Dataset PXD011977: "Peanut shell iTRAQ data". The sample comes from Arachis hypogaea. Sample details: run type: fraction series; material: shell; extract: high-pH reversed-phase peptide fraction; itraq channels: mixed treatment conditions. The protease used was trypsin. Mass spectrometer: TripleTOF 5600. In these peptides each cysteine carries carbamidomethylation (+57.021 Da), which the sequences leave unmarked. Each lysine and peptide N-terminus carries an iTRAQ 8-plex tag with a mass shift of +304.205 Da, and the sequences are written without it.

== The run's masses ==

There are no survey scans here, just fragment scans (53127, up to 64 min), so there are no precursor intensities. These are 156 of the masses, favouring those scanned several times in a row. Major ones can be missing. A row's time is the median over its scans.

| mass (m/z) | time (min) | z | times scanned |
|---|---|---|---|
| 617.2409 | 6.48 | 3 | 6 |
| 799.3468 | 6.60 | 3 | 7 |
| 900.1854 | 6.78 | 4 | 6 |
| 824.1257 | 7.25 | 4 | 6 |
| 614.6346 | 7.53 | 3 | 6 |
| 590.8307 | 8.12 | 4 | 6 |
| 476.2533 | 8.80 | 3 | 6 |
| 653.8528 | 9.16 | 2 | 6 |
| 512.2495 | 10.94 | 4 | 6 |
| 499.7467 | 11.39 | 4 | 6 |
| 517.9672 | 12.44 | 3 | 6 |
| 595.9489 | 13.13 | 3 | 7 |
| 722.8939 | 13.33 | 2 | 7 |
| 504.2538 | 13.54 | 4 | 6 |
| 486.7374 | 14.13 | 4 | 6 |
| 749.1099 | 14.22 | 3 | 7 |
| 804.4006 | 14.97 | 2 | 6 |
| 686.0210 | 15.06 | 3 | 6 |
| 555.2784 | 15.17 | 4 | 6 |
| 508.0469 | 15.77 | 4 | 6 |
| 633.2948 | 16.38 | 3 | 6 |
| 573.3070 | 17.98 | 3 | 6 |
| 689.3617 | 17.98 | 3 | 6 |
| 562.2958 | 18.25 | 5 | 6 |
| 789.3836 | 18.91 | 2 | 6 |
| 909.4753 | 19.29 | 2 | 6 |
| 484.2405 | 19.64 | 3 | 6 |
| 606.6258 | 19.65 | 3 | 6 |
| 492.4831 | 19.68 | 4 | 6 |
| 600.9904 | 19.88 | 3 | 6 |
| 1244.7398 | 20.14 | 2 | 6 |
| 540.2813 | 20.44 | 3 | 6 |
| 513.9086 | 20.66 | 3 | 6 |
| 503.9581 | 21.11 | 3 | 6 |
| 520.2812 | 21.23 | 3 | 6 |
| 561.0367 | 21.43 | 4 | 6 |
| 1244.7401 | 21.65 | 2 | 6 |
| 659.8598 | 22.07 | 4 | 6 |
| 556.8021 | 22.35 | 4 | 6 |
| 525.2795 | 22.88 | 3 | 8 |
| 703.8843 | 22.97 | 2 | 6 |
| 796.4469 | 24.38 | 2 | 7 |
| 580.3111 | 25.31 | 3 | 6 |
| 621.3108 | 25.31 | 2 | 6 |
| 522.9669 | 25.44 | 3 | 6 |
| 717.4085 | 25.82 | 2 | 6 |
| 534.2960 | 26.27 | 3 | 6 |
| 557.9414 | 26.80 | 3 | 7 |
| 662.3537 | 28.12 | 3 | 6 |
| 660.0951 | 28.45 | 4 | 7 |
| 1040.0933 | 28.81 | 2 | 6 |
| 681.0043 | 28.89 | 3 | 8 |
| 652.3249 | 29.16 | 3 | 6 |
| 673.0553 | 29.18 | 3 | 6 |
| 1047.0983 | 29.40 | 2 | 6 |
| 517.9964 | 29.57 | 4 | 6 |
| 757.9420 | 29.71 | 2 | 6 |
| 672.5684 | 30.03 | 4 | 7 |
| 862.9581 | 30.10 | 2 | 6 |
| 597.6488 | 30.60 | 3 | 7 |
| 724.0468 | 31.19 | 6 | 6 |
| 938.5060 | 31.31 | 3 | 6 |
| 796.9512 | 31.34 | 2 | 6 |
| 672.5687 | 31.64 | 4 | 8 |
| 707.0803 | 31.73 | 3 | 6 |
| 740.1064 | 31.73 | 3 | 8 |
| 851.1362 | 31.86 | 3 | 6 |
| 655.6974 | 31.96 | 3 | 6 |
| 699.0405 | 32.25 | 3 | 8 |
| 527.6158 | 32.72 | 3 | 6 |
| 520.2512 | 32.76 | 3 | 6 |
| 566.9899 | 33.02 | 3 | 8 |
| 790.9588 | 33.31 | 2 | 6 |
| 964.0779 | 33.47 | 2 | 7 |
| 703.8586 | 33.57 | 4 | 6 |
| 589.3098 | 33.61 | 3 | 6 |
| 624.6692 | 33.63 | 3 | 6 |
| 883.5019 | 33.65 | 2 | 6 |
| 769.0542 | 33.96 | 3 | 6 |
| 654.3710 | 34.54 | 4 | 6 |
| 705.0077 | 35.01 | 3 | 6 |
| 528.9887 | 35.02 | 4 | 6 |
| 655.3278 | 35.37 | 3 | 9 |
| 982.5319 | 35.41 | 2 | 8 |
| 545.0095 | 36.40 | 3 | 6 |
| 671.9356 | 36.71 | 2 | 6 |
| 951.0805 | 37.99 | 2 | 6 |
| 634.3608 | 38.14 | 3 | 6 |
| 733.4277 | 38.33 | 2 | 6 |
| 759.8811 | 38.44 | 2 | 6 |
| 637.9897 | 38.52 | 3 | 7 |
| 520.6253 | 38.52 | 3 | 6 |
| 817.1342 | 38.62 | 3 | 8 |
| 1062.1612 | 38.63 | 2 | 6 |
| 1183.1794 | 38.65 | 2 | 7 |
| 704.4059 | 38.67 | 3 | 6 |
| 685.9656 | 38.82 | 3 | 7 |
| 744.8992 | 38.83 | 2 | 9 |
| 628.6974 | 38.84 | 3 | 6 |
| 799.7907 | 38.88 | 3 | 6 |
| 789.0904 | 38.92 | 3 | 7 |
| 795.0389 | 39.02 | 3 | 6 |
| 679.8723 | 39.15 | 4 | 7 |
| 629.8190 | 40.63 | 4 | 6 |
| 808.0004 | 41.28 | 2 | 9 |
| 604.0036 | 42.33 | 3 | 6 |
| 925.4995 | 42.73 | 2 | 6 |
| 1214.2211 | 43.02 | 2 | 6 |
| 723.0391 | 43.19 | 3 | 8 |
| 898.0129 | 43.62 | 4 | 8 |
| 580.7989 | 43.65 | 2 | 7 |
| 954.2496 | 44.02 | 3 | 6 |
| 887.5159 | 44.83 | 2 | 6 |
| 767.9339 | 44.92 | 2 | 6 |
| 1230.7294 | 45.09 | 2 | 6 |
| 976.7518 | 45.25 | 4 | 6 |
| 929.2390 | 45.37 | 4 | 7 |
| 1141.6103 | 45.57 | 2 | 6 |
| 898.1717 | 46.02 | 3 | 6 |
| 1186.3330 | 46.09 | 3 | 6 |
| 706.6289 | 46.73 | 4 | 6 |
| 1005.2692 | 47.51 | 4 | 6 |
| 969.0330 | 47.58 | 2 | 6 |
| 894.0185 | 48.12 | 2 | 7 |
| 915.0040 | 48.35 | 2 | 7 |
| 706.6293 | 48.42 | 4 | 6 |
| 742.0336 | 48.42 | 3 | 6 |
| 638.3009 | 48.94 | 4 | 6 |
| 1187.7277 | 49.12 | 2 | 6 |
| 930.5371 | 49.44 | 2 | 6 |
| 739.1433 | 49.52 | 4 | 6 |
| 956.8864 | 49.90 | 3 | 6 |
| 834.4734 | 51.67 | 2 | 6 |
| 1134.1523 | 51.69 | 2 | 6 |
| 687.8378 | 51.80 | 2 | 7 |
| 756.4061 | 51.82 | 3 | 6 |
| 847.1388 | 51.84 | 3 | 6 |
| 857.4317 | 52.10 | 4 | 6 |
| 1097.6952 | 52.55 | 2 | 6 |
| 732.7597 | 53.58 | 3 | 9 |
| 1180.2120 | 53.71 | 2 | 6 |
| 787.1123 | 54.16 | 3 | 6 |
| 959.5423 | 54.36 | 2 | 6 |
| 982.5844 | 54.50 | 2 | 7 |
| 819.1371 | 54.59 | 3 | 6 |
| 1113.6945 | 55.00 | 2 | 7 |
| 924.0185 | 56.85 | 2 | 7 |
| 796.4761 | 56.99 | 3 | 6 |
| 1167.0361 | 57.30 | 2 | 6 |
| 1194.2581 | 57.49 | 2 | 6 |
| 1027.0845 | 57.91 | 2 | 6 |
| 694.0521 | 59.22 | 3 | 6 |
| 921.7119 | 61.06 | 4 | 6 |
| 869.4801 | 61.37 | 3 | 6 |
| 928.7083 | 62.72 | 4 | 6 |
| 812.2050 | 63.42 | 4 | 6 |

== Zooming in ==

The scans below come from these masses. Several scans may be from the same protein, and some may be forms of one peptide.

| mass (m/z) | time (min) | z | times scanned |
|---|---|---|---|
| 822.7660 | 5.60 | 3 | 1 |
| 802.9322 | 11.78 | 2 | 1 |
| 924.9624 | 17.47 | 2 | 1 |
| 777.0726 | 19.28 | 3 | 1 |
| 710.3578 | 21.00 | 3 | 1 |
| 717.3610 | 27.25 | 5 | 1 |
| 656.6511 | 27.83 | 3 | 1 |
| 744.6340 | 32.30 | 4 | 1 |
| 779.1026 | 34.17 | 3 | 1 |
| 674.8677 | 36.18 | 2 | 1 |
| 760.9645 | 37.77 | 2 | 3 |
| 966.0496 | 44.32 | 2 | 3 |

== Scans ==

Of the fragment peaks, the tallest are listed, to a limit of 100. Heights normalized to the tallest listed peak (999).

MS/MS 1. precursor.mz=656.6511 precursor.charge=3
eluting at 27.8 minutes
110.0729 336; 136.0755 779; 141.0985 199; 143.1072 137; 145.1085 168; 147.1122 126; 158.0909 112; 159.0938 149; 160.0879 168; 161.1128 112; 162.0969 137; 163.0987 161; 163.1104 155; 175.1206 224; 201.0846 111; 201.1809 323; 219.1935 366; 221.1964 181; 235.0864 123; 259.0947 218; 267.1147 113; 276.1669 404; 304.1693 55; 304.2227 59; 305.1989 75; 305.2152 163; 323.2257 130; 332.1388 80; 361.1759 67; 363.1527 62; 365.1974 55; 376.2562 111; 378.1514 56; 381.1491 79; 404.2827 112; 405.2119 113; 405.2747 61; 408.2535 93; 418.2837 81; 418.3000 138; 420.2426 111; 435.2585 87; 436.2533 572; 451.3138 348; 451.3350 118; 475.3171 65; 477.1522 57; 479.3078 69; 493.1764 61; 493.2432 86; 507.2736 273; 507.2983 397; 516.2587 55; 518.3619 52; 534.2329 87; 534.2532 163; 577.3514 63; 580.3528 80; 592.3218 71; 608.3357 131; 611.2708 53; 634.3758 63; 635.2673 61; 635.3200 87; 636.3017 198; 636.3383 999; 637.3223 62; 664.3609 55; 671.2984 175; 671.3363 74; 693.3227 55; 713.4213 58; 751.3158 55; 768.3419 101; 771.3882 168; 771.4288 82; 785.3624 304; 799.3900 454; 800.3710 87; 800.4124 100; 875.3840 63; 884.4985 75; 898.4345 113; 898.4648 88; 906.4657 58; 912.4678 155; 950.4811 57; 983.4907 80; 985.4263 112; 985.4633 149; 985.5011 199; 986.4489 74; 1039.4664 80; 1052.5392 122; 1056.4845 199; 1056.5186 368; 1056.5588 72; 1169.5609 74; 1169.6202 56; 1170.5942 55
Proposed peptide: MAEYIASLNHEETR
Estimated probability: 60%
Other candidates: MAEYLASLNHEETR (35%)
These differ only by I and L, which have the same mass.
Protein: Porphobilinogen deaminase, chloroplastic (Ahy_B05g078829, A0A444Z848)
Labelled peaks for the first candidate: 110.0729 (imm(H)); 136.0755 (imm(Y)); 158.0909 (y1-NH3); 175.1206 (y1); 259.0947 (internal EE); 276.1669 (y2); 305.2152 (whole tag); 405.2119 (y3); 408.2535 (a1); 436.2533 (b1); 493.2432 (y8^2); 507.2983 (b2); 534.2532 (y4); 608.3357 (a3); 636.3383 (b3); 671.2984 (y5); 768.3419 (y6-NH3); 785.3624 (y6); 799.3900 (b4); 898.4345 (y7); 912.4678 (b5); 985.4633 (y8); 1039.4664 (y9-NH3); 1052.5392 (b7-H2O); 1056.5186 (y9)

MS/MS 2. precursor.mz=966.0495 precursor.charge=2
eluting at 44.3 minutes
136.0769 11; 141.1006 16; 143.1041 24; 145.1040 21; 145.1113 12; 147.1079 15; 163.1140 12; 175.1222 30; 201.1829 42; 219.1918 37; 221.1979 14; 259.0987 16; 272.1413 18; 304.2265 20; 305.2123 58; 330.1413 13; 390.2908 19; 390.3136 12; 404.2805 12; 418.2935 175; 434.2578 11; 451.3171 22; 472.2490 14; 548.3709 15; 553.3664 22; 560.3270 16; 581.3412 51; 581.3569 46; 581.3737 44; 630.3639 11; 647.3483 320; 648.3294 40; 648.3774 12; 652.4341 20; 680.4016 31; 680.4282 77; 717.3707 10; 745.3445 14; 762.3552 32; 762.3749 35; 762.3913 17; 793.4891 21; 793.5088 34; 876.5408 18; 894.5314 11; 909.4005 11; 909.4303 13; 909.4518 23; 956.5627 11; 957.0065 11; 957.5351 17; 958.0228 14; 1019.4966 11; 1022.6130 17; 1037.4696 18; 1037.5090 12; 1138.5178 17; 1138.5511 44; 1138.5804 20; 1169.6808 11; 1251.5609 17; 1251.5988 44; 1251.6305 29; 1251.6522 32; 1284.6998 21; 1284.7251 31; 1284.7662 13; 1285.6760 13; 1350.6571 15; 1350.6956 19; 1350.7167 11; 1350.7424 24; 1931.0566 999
Proposed peptide: IYVLTQFN(+0.98)SASLNR
Estimated probability: 85%
Other candidates: none close
Protein: Glucose-1-phosphate adenylyltransferase (Ahy_B07g088868, A0A444YFQ5)
Labelled peaks: 136.0769 (imm(Y)); 175.1222 (y1); 305.2123 (whole tag); 418.2935 (b1); 472.2490 (y4-NH3); 553.3664 (a2); 581.3569 (b2); 647.3483 (y6); 652.4341 (a3); 680.4282 (b3); 745.3445 (y7-NH3); 762.3749 (y7); 793.5088 (b4); 876.5408 (b5-H2O); 909.4518 (y8); 957.0065 (prec-H2O^2); 957.5351 (prec-NH3^2); 1019.4966 (y9-H2O); 1022.6130 (b6); 1037.5090 (y9); 1138.5511 (y10); 1169.6808 (b7); 1251.6305 (y11); 1284.7251 (b8); 1350.6956 (y12); 1931.0566 (prec)

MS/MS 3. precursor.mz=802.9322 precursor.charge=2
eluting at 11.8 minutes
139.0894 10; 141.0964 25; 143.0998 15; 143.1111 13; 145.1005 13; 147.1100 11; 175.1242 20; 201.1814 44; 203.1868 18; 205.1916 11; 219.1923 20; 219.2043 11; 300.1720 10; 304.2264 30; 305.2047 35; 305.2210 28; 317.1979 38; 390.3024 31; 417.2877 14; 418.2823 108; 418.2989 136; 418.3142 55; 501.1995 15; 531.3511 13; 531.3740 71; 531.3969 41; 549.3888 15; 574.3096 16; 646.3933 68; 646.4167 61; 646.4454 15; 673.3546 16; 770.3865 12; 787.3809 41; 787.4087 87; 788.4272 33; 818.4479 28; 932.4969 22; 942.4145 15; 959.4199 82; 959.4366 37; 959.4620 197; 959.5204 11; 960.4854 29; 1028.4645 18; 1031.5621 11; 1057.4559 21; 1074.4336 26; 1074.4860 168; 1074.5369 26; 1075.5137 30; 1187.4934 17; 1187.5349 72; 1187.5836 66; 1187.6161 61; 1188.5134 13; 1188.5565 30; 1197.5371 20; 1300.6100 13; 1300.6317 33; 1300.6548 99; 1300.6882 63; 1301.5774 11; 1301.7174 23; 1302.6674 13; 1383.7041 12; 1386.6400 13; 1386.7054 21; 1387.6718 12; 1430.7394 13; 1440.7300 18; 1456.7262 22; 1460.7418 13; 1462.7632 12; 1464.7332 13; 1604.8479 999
Proposed peptide: IIN(+0.98)GDNVQEAAR
Estimated probability: 99%
Other candidates: none close
Protein: Glucose-1-phosphate adenylyltransferase (Ahy_B07g088868, A0A444YFQ5)
Labelled peaks: 300.1720 (y3-NH3); 317.1979 (y3); 390.3024 (a1); 418.2989 (b1); 531.3740 (b2); 646.4167 (b3); 673.3546 (y6); 770.3865 (y7-NH3); 787.4087 (y7); 818.4479 (b5); 932.4969 (b6); 942.4145 (y9-NH3); 959.4620 (y9); 1031.5621 (b7); 1057.4559 (y10-NH3); 1074.4860 (y10); 1187.5836 (y11); 1430.7394 (b11)

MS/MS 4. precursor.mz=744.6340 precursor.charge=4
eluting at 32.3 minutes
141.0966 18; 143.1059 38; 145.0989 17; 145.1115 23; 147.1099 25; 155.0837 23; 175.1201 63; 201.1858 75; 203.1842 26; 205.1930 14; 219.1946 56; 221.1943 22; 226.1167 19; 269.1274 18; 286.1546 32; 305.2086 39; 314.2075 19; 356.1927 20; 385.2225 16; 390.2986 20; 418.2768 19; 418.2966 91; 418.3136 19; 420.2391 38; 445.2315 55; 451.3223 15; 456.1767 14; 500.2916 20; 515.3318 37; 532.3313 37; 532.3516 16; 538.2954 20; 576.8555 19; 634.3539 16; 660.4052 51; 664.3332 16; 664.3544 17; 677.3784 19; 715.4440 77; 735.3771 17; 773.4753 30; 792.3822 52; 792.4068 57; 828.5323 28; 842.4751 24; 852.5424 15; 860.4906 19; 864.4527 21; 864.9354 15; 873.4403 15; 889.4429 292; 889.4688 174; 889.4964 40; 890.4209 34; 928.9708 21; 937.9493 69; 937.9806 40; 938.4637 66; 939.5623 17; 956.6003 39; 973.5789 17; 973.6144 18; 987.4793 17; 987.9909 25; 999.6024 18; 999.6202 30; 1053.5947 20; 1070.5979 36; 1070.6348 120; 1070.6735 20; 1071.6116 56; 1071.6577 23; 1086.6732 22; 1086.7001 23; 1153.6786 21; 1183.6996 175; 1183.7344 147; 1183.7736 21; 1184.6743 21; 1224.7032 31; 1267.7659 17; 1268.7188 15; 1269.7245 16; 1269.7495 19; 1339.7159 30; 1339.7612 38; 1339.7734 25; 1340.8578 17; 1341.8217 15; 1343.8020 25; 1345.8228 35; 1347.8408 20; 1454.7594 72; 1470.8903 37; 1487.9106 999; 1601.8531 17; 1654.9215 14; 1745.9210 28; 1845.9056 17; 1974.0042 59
Proposed peptide: DKFPGAN(+0.98)DFGSEVIPGATSIGMR
Estimated probability: 95%
Other candidates: none close
Protein: Glucose-1-phosphate adenylyltransferase (Ahy_B07g088868, A0A444YFQ5)
Labelled peaks: 175.1201 (y1); 420.2391 (b1); 445.2315 (y9^2); 664.3544 (y6); 735.3771 (y7); 792.4068 (y8); 852.5424 (b2); 864.4527 (b11-H2O^2); 864.9354 (b11-NH3^2); 873.4403 (b11^2); 889.4688 (y9); 928.9708 (b12-H2O^2); 937.9806 (b12^2); 999.6024 (b3); 1153.6786 (b5); 1224.7032 (b6); 1339.7612 (b7); 1454.7594 (b8); 1601.8531 (b9); 1745.9210 (b11); 1974.0042 (b13)

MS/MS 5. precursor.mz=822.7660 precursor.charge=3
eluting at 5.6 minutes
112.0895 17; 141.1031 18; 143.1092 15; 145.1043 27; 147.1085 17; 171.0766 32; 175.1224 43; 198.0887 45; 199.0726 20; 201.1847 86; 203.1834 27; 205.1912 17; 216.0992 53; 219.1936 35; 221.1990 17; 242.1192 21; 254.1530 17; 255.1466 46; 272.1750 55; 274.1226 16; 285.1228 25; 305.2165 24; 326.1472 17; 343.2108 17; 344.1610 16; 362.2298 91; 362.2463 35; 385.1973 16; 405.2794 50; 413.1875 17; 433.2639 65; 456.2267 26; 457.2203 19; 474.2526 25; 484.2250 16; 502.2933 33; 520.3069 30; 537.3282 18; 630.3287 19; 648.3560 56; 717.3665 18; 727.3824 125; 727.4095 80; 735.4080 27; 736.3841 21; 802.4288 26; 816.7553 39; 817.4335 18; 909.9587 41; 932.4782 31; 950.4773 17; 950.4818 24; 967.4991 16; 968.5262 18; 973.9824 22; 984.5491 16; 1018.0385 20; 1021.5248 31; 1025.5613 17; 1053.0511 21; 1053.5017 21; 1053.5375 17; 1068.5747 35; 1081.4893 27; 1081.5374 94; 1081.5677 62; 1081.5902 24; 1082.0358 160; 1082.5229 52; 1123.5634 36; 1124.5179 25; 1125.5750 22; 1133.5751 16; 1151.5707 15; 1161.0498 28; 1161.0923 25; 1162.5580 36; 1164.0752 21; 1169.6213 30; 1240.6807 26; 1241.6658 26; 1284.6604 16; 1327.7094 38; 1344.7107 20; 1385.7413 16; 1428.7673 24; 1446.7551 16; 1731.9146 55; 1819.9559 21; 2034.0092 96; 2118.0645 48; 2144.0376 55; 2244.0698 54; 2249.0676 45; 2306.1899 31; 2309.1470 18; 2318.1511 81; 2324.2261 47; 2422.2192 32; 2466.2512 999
Proposed peptide: GASQSQSATSATTTRPGVMAPR
Estimated probability: 99%
Other candidates: none close
Protein: MLO-like protein (MLO, A0A444Y7V0)
Labelled peaks: 175.1224 (y1); 254.1530 (internal PGV); 255.1466 (y2-NH3); 272.1750 (y2); 305.2165 (whole tag); 343.2108 (y3); 362.2298 (b1); 405.2794 (a2); 433.2639 (b2); 456.2267 (internal PGVMA); 457.2203 (y4-NH3); 474.2526 (y4); 502.2933 (b3-H2O); 520.3069 (b3); 630.3287 (y6); 648.3560 (b4); 727.3824 (y7); 735.4080 (b5); 802.4288 (y16^2); 816.7553 (prec-H2O^3); 909.9587 (y18^2); 932.4782 (b7-H2O); 950.4818 (b7); 967.4991 (y9-NH3); 973.9824 (y19^2); 984.5491 (y9); 1021.5248 (b8); 1053.5375 (b19-H2O^2); 1068.5747 (y10-NH3); 1169.6213 (y11-NH3); 1344.7107 (y13); 1731.9146 (y17); 2034.0092 (y20)

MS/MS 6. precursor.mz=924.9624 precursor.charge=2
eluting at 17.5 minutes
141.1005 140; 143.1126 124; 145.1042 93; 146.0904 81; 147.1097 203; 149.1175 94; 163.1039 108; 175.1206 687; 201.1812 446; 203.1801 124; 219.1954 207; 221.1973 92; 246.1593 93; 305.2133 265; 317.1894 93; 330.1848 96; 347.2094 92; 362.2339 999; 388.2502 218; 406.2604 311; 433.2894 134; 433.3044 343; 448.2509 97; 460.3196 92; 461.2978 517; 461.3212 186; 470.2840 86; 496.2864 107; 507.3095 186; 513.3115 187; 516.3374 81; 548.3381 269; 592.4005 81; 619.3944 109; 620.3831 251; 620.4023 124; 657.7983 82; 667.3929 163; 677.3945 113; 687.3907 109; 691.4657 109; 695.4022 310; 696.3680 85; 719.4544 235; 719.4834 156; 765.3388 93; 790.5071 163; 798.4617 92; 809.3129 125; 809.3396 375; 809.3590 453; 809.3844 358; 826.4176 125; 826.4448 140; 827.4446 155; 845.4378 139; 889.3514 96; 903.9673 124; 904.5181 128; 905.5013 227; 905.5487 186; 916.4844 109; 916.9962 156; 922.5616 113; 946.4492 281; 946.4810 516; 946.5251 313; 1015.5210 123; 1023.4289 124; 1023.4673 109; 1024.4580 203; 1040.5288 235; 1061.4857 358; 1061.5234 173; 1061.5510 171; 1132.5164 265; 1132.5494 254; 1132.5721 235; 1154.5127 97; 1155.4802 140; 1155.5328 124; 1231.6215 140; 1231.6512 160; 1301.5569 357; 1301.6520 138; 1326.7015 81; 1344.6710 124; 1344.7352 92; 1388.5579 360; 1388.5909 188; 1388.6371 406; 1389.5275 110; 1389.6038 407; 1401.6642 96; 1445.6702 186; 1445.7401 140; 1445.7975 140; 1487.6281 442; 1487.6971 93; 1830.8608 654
Proposed peptide: GVSFMVDNCSTTAR
Estimated probability: 99%
Other candidates: none close
Protein: Ketol-acid reductoisomerase, chloroplastic (Ahy_A08g039902, A0A445BXM8)
Labelled peaks: 175.1206 (y1); 246.1593 (y2); 305.2133 (whole tag); 347.2094 (y3); 362.2339 (b1); 433.3044 (a2); 448.2509 (y4); 461.2978 (b2); 548.3381 (b3); 677.3945 (b4-H2O); 695.4022 (b4); 809.3590 (y7); 826.4448 (b5); 1023.4673 (y9); 1040.5288 (b7); 1154.5127 (y10); 1301.5569 (y11); 1388.5909 (y12); 1401.6642 (b10)

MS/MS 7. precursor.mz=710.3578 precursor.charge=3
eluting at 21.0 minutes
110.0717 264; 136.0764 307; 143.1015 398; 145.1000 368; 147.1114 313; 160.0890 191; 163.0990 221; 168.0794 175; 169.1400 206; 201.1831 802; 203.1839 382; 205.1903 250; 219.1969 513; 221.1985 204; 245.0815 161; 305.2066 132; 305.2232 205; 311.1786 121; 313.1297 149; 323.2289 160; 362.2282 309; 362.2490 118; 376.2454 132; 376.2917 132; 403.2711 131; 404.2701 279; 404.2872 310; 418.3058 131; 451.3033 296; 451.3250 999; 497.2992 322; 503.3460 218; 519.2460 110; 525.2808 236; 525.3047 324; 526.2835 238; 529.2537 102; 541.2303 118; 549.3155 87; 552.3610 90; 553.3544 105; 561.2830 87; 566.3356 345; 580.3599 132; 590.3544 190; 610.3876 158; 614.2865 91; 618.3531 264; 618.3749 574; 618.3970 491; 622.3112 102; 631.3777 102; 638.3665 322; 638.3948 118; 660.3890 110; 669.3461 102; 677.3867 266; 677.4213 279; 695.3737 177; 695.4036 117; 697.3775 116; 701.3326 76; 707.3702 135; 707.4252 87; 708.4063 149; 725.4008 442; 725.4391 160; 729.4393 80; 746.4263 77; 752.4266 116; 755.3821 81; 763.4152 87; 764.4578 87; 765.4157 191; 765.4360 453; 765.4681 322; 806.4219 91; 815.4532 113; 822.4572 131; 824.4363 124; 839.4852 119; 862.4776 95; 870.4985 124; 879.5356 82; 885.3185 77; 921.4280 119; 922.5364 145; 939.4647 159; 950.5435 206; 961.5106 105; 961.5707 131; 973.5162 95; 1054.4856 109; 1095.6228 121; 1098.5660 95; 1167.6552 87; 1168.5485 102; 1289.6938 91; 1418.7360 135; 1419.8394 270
Proposed peptide: VVDFPVNDDEEDK
Estimated probability: 99%
Other candidates: none close
Protein: Protein KAKU4 (Ahy_B08g089639, A0A444XYE4)
Labelled peaks: 376.2917 (a1); 404.2872 (b1); 451.3250 (y1); 503.3460 (b2); 541.2303 (internal PVNDD); 549.3155 (y2-NH3); 566.3356 (y2); 618.3749 (b3); 677.3867 (y3-H2O); 765.4360 (b4); 806.4219 (y4-H2O); 824.4363 (y4); 939.4647 (y5); 961.5707 (b6); 1054.4856 (y6); 1168.5485 (y7)

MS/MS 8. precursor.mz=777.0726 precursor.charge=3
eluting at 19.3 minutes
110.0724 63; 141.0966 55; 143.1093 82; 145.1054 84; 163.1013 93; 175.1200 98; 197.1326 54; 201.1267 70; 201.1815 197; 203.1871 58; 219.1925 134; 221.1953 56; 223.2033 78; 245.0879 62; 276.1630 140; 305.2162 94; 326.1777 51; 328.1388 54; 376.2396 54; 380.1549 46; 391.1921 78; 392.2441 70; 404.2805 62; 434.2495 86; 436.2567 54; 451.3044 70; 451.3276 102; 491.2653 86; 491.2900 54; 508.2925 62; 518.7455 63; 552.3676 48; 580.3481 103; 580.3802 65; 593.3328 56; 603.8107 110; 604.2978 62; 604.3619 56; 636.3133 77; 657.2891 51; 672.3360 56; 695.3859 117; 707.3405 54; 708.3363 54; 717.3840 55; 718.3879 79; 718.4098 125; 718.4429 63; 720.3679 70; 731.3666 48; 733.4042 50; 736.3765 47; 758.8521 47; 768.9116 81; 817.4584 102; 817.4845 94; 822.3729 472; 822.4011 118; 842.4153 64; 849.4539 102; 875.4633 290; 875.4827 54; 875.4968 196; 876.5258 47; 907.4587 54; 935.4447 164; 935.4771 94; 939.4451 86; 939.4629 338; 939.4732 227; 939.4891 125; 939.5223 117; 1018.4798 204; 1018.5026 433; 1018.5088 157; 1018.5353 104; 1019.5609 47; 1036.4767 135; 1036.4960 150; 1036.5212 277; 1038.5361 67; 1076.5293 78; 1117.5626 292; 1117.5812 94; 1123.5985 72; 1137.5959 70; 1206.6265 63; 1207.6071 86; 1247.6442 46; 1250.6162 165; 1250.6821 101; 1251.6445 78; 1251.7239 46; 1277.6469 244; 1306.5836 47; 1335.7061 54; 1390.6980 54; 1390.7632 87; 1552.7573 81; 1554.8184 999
Proposed peptide: ESDADITVAALPM(+15.99)DEK
Estimated probability: 99%
Other candidates: none close
Protein: Glucose-1-phosphate adenylyltransferase (Ahy_B07g088868, A0A444YFQ5)
Labelled peaks: 434.2495 (b1); 636.3133 (b3); 695.3859 (y3); 707.3405 (b4); 822.3729 (b5); 842.4153 (y4); 907.4587 (a6); 935.4771 (b6); 939.4732 (y5); 1018.5026 (b7-H2O); 1036.5212 (b7); 1117.5626 (b8-H2O); 1123.5985 (y7); 1206.6265 (b9); 1277.6469 (b10); 1390.7632 (b11)

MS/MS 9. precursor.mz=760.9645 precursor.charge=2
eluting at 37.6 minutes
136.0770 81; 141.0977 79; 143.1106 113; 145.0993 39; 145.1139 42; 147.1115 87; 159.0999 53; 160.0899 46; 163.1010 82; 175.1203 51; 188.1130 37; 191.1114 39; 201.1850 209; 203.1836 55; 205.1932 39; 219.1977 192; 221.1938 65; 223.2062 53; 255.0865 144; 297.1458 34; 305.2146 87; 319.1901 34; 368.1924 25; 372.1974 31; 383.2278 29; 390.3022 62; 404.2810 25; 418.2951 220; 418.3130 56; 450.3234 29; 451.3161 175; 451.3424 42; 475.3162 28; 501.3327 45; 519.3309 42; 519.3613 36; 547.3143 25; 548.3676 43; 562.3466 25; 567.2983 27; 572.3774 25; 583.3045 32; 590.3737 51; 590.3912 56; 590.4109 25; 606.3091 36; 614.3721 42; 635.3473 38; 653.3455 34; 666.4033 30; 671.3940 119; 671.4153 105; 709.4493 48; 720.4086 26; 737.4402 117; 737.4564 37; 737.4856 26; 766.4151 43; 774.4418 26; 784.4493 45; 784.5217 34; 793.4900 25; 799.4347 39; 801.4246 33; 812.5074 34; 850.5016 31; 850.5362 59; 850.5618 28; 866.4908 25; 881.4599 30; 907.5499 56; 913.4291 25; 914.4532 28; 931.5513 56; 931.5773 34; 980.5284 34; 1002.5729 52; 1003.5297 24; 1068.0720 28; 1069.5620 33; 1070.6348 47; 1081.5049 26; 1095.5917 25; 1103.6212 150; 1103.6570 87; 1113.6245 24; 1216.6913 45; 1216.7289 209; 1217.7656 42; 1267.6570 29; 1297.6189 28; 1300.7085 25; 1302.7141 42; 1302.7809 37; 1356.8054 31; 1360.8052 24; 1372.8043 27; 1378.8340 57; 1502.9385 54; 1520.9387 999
Proposed peptide: LTAFLGYK
Estimated probability: 99%
Other candidates: none close
Protein: 60S ribosomal protein (Ahy_B09g099332, A0A444XTM3)
Labelled peaks: 136.0770 (imm(Y)); 390.3022 (a1); 418.2951 (b1); 451.3161 (y1); 501.3327 (b2-H2O); 572.3774 (b3-H2O); 590.3737 (b3); 614.3721 (y2); 671.3940 (y3); 709.4493 (a4); 737.4564 (b4); 850.5362 (b5); 907.5499 (b6); 931.5513 (y5); 1002.5729 (y6); 1070.6348 (b7); 1103.6570 (y7)

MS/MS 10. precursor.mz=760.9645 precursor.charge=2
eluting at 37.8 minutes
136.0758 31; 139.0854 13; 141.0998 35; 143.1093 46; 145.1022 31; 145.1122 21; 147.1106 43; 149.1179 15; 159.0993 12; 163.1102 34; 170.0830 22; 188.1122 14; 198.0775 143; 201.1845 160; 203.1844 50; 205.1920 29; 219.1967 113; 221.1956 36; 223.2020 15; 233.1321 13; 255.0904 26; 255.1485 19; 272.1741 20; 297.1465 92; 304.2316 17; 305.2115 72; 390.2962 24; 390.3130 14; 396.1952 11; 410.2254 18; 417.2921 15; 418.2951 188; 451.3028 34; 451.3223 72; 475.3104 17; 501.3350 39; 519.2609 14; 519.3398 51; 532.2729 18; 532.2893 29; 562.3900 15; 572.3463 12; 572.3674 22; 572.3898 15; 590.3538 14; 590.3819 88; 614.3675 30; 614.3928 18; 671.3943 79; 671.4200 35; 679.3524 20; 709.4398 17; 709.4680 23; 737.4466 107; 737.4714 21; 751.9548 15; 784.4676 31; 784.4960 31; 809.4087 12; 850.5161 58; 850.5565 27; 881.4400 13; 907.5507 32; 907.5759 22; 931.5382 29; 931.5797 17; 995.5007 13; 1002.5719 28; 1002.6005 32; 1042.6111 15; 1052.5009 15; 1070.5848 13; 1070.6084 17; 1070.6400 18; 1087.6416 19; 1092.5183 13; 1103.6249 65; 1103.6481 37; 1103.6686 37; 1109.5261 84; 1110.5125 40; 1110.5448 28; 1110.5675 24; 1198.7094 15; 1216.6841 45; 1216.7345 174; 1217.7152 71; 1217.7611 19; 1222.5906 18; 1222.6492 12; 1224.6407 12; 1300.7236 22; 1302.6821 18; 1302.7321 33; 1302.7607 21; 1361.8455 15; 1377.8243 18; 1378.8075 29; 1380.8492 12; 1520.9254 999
The same precursor as scan 9 and at about the same time. Recurring here: scan 9's b1, b3, b4, b6, y1, y3, y5 and y7.
Proposed peptide: LTAFLGYK
Estimated probability: 99%
Other candidates: none close
Protein: 60S ribosomal protein (Ahy_B09g099332, A0A444XTM3)
Labelled peaks: 136.0758 (imm(Y)); 305.2115 (whole tag); 390.2962 (a1); 418.2951 (b1); 451.3223 (y1); 501.3350 (b2-H2O); 519.3398 (b2); 562.3900 (a3); 572.3674 (b3-H2O); 590.3819 (b3); 614.3928 (y2); 671.3943 (y3); 737.4466 (b4); 751.9548 (prec-H2O^2); 784.4960 (y4); 907.5507 (b6); 931.5382 (y5); 1002.6005 (y6); 1070.6084 (b7); 1103.6481 (y7); 1520.9254 (prec)

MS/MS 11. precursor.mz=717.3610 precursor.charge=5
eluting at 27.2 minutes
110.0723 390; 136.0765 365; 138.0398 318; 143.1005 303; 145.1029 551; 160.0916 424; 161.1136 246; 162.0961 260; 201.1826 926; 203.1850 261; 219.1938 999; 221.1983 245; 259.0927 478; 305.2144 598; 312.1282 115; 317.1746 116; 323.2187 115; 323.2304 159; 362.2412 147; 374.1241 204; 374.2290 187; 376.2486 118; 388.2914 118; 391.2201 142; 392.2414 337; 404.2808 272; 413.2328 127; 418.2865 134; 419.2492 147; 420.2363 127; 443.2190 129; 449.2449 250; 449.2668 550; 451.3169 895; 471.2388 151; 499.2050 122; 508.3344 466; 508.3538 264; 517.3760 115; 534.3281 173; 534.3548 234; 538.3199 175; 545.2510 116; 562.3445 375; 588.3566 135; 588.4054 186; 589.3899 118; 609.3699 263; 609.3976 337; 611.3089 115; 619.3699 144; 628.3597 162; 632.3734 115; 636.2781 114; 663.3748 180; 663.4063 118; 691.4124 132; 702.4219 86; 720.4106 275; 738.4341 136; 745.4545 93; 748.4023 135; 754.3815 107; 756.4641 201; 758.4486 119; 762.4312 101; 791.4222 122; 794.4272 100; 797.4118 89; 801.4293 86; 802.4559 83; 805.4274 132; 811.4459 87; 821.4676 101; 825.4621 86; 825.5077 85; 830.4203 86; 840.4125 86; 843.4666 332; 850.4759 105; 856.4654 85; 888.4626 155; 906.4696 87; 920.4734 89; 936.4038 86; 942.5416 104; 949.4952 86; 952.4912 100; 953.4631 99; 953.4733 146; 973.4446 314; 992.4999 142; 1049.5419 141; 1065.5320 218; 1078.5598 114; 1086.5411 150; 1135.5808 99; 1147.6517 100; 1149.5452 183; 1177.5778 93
Proposed peptide: SGITGEGGDAKEEEEDEEAVVSFTGK
Estimated probability: 99%
Other candidates: none close
Protein: Eukaryotic translation initiation factor 5B (Ahy_B09g099370, A0A444XUI5)
Labelled peaks: 392.2414 (b1); 413.2328 (y5-H2O^2); 449.2668 (b2); 451.3169 (y1); 508.3344 (y2); 534.3548 (a3); 562.3445 (b3); 609.3976 (y3); 619.3699 (internal DAK); 663.4063 (b4); 702.4219 (b5-H2O); 720.4106 (b5); 738.4341 (y4-H2O); 756.4641 (y4); 791.4222 (b11^2); 825.4621 (y5-H2O); 843.4666 (y5); 888.4626 (b7-H2O); 906.4696 (b7); 920.4734 (b13^2); 942.5416 (y6); 1049.5419 (b15^2); 1149.5452 (b10)

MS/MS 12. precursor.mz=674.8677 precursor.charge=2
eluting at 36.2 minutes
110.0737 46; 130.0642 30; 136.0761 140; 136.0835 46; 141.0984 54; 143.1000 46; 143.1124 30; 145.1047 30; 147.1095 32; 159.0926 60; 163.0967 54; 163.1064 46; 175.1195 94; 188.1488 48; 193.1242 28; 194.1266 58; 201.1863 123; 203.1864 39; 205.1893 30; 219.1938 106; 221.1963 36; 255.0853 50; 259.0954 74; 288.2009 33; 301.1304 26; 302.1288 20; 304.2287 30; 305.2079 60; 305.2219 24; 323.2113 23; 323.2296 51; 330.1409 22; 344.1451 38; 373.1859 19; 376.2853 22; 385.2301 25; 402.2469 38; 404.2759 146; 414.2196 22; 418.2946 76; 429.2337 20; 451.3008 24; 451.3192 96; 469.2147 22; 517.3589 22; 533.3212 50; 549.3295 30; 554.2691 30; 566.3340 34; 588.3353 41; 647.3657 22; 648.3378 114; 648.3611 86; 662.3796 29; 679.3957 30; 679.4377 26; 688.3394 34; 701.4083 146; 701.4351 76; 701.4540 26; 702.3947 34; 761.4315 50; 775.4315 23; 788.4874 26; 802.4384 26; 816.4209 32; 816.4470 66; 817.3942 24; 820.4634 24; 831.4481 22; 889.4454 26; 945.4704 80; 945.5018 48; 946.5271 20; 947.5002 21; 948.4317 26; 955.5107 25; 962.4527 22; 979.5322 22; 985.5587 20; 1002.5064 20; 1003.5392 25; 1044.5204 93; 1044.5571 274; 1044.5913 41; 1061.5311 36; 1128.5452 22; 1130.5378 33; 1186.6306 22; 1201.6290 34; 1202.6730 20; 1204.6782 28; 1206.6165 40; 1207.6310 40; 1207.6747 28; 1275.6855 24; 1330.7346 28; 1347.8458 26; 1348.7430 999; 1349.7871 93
Proposed peptide: VEDIWNLR
Estimated probability: 99%
Other candidates: none close
Protein: Sulfite oxidase (Ahy_B06g085499, A0A444YUR8)
Labelled peaks: 159.0926 (imm(W)); 175.1195 (y1); 288.2009 (y2); 376.2853 (a1); 402.2469 (y3); 404.2759 (b1); 533.3212 (b2); 588.3353 (y4); 648.3611 (b3); 701.4083 (y5); 761.4315 (b4); 816.4470 (y6); 945.4704 (y7); 947.5002 (b5); 1044.5204 (b6-NH3); 1348.7430 (prec)

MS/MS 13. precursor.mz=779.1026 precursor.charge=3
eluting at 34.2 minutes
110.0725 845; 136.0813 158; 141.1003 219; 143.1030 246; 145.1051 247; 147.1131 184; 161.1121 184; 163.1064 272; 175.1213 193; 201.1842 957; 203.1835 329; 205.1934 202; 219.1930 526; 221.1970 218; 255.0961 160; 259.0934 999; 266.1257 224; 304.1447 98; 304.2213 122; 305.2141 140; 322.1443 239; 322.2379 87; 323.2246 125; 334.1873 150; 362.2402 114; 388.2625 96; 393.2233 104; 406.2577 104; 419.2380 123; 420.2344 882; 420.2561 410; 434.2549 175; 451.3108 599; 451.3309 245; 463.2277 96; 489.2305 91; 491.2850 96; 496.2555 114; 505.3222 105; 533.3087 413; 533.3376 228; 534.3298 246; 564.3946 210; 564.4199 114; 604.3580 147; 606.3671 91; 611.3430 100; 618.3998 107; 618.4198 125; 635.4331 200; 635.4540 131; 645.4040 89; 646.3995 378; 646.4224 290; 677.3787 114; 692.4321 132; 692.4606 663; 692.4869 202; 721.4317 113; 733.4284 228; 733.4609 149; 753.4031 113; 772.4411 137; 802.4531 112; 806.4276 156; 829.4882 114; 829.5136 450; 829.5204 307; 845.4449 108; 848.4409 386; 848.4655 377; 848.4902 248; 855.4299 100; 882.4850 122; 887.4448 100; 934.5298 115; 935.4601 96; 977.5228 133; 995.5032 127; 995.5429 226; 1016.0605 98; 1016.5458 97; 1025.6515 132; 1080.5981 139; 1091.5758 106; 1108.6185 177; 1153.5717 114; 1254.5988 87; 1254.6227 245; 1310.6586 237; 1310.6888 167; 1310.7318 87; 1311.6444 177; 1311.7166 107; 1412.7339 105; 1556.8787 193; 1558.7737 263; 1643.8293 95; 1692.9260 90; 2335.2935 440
Proposed peptide: DLISN(+0.98)FLSDPVHGAIK
Estimated probability: 99%
Other candidates: none close
Protein: Ketol-acid reductoisomerase, chloroplastic (Ahy_A08g039902, A0A445BXM8)
Labelled peaks: 110.0725 (imm(H)); 420.2344 (b1); 451.3108 (y1); 505.3222 (a2); 533.3087 (b2); 564.3946 (y2); 618.4198 (a3); 635.4331 (y3); 646.3995 (b3); 692.4606 (y4); 733.4284 (b4); 829.5204 (y5); 845.4449 (y13^2); 848.4655 (b5); 977.5228 (b6-H2O); 995.5429 (b6); 1025.6515 (y7); 1091.5758 (b7-NH3); 1108.6185 (b7); 1310.6888 (b9); 1643.8293 (b12); 2335.2935 (prec)

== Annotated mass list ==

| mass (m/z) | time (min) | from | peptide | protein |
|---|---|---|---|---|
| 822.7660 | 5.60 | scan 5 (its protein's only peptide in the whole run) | GASQSQSATSATTTRPGVMAPR | MLO (rests on one peptide) |
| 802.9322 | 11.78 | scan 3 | IIN(+0.98)GDNVQEAAR | Glucose-1-phosphate adenylyltransferase (A0A444YFQ5) |
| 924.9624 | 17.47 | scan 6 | GVSFMVDNCSTTAR | Ketol-acid reductoisomerase, chloroplastic (A0A445BXM8) |
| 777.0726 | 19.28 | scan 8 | ESDADITVAALPM(+15.99)DEK | Glucose-1-phosphate adenylyltransferase (A0A444YFQ5) |
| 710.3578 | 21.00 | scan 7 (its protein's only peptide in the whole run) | VVDFPVNDDEEDK | Protein KAKU4 (A0A444XYE4) (rests on one peptide) |
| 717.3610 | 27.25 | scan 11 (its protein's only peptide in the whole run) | SGITGEGGDAKEEEEDEEAVVSFTGK | Eukaryotic translation initiation factor 5B (A0A444XUI5) (rests on one peptide) |
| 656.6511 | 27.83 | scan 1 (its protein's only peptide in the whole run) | MAEYIASLNHEETR (I or L uncertain) | Porphobilinogen deaminase, chloroplastic (A0A444Z848) (rests on one peptide) |
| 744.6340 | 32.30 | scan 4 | DKFPGAN(+0.98)DFGSEVIPGATSIGMR | Glucose-1-phosphate adenylyltransferase (A0A444YFQ5) |
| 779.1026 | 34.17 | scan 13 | DLISN(+0.98)FLSDPVHGAIK | Ketol-acid reductoisomerase, chloroplastic (A0A445BXM8) |
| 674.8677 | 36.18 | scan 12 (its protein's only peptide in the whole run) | VEDIWNLR | Sulfite oxidase (A0A444YUR8) (rests on one peptide) |
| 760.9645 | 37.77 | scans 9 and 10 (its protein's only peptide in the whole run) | LTAFLGYK | 60S ribosomal protein (A0A444XTM3) (rests on one peptide) |
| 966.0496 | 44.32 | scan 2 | IYVLTQFN(+0.98)SASLNR | Glucose-1-phosphate adenylyltransferase (A0A444YFQ5) |

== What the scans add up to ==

- Scans 2, 3, 4 and 8: 4 peptides of Glucose-1-phosphate adenylyltransferase (Ahy_B07g088868, A0A444YFQ5). These scans cover residues 140-153, 231-246, 316-338 and 484-495 of its 521 residues.
- Scans 6 and 13: 2 peptides of Ketol-acid reductoisomerase, chloroplastic (Ahy_A08g039902, A0A445BXM8). These scans cover residues 506-519 and 550-565 of its 593 residues.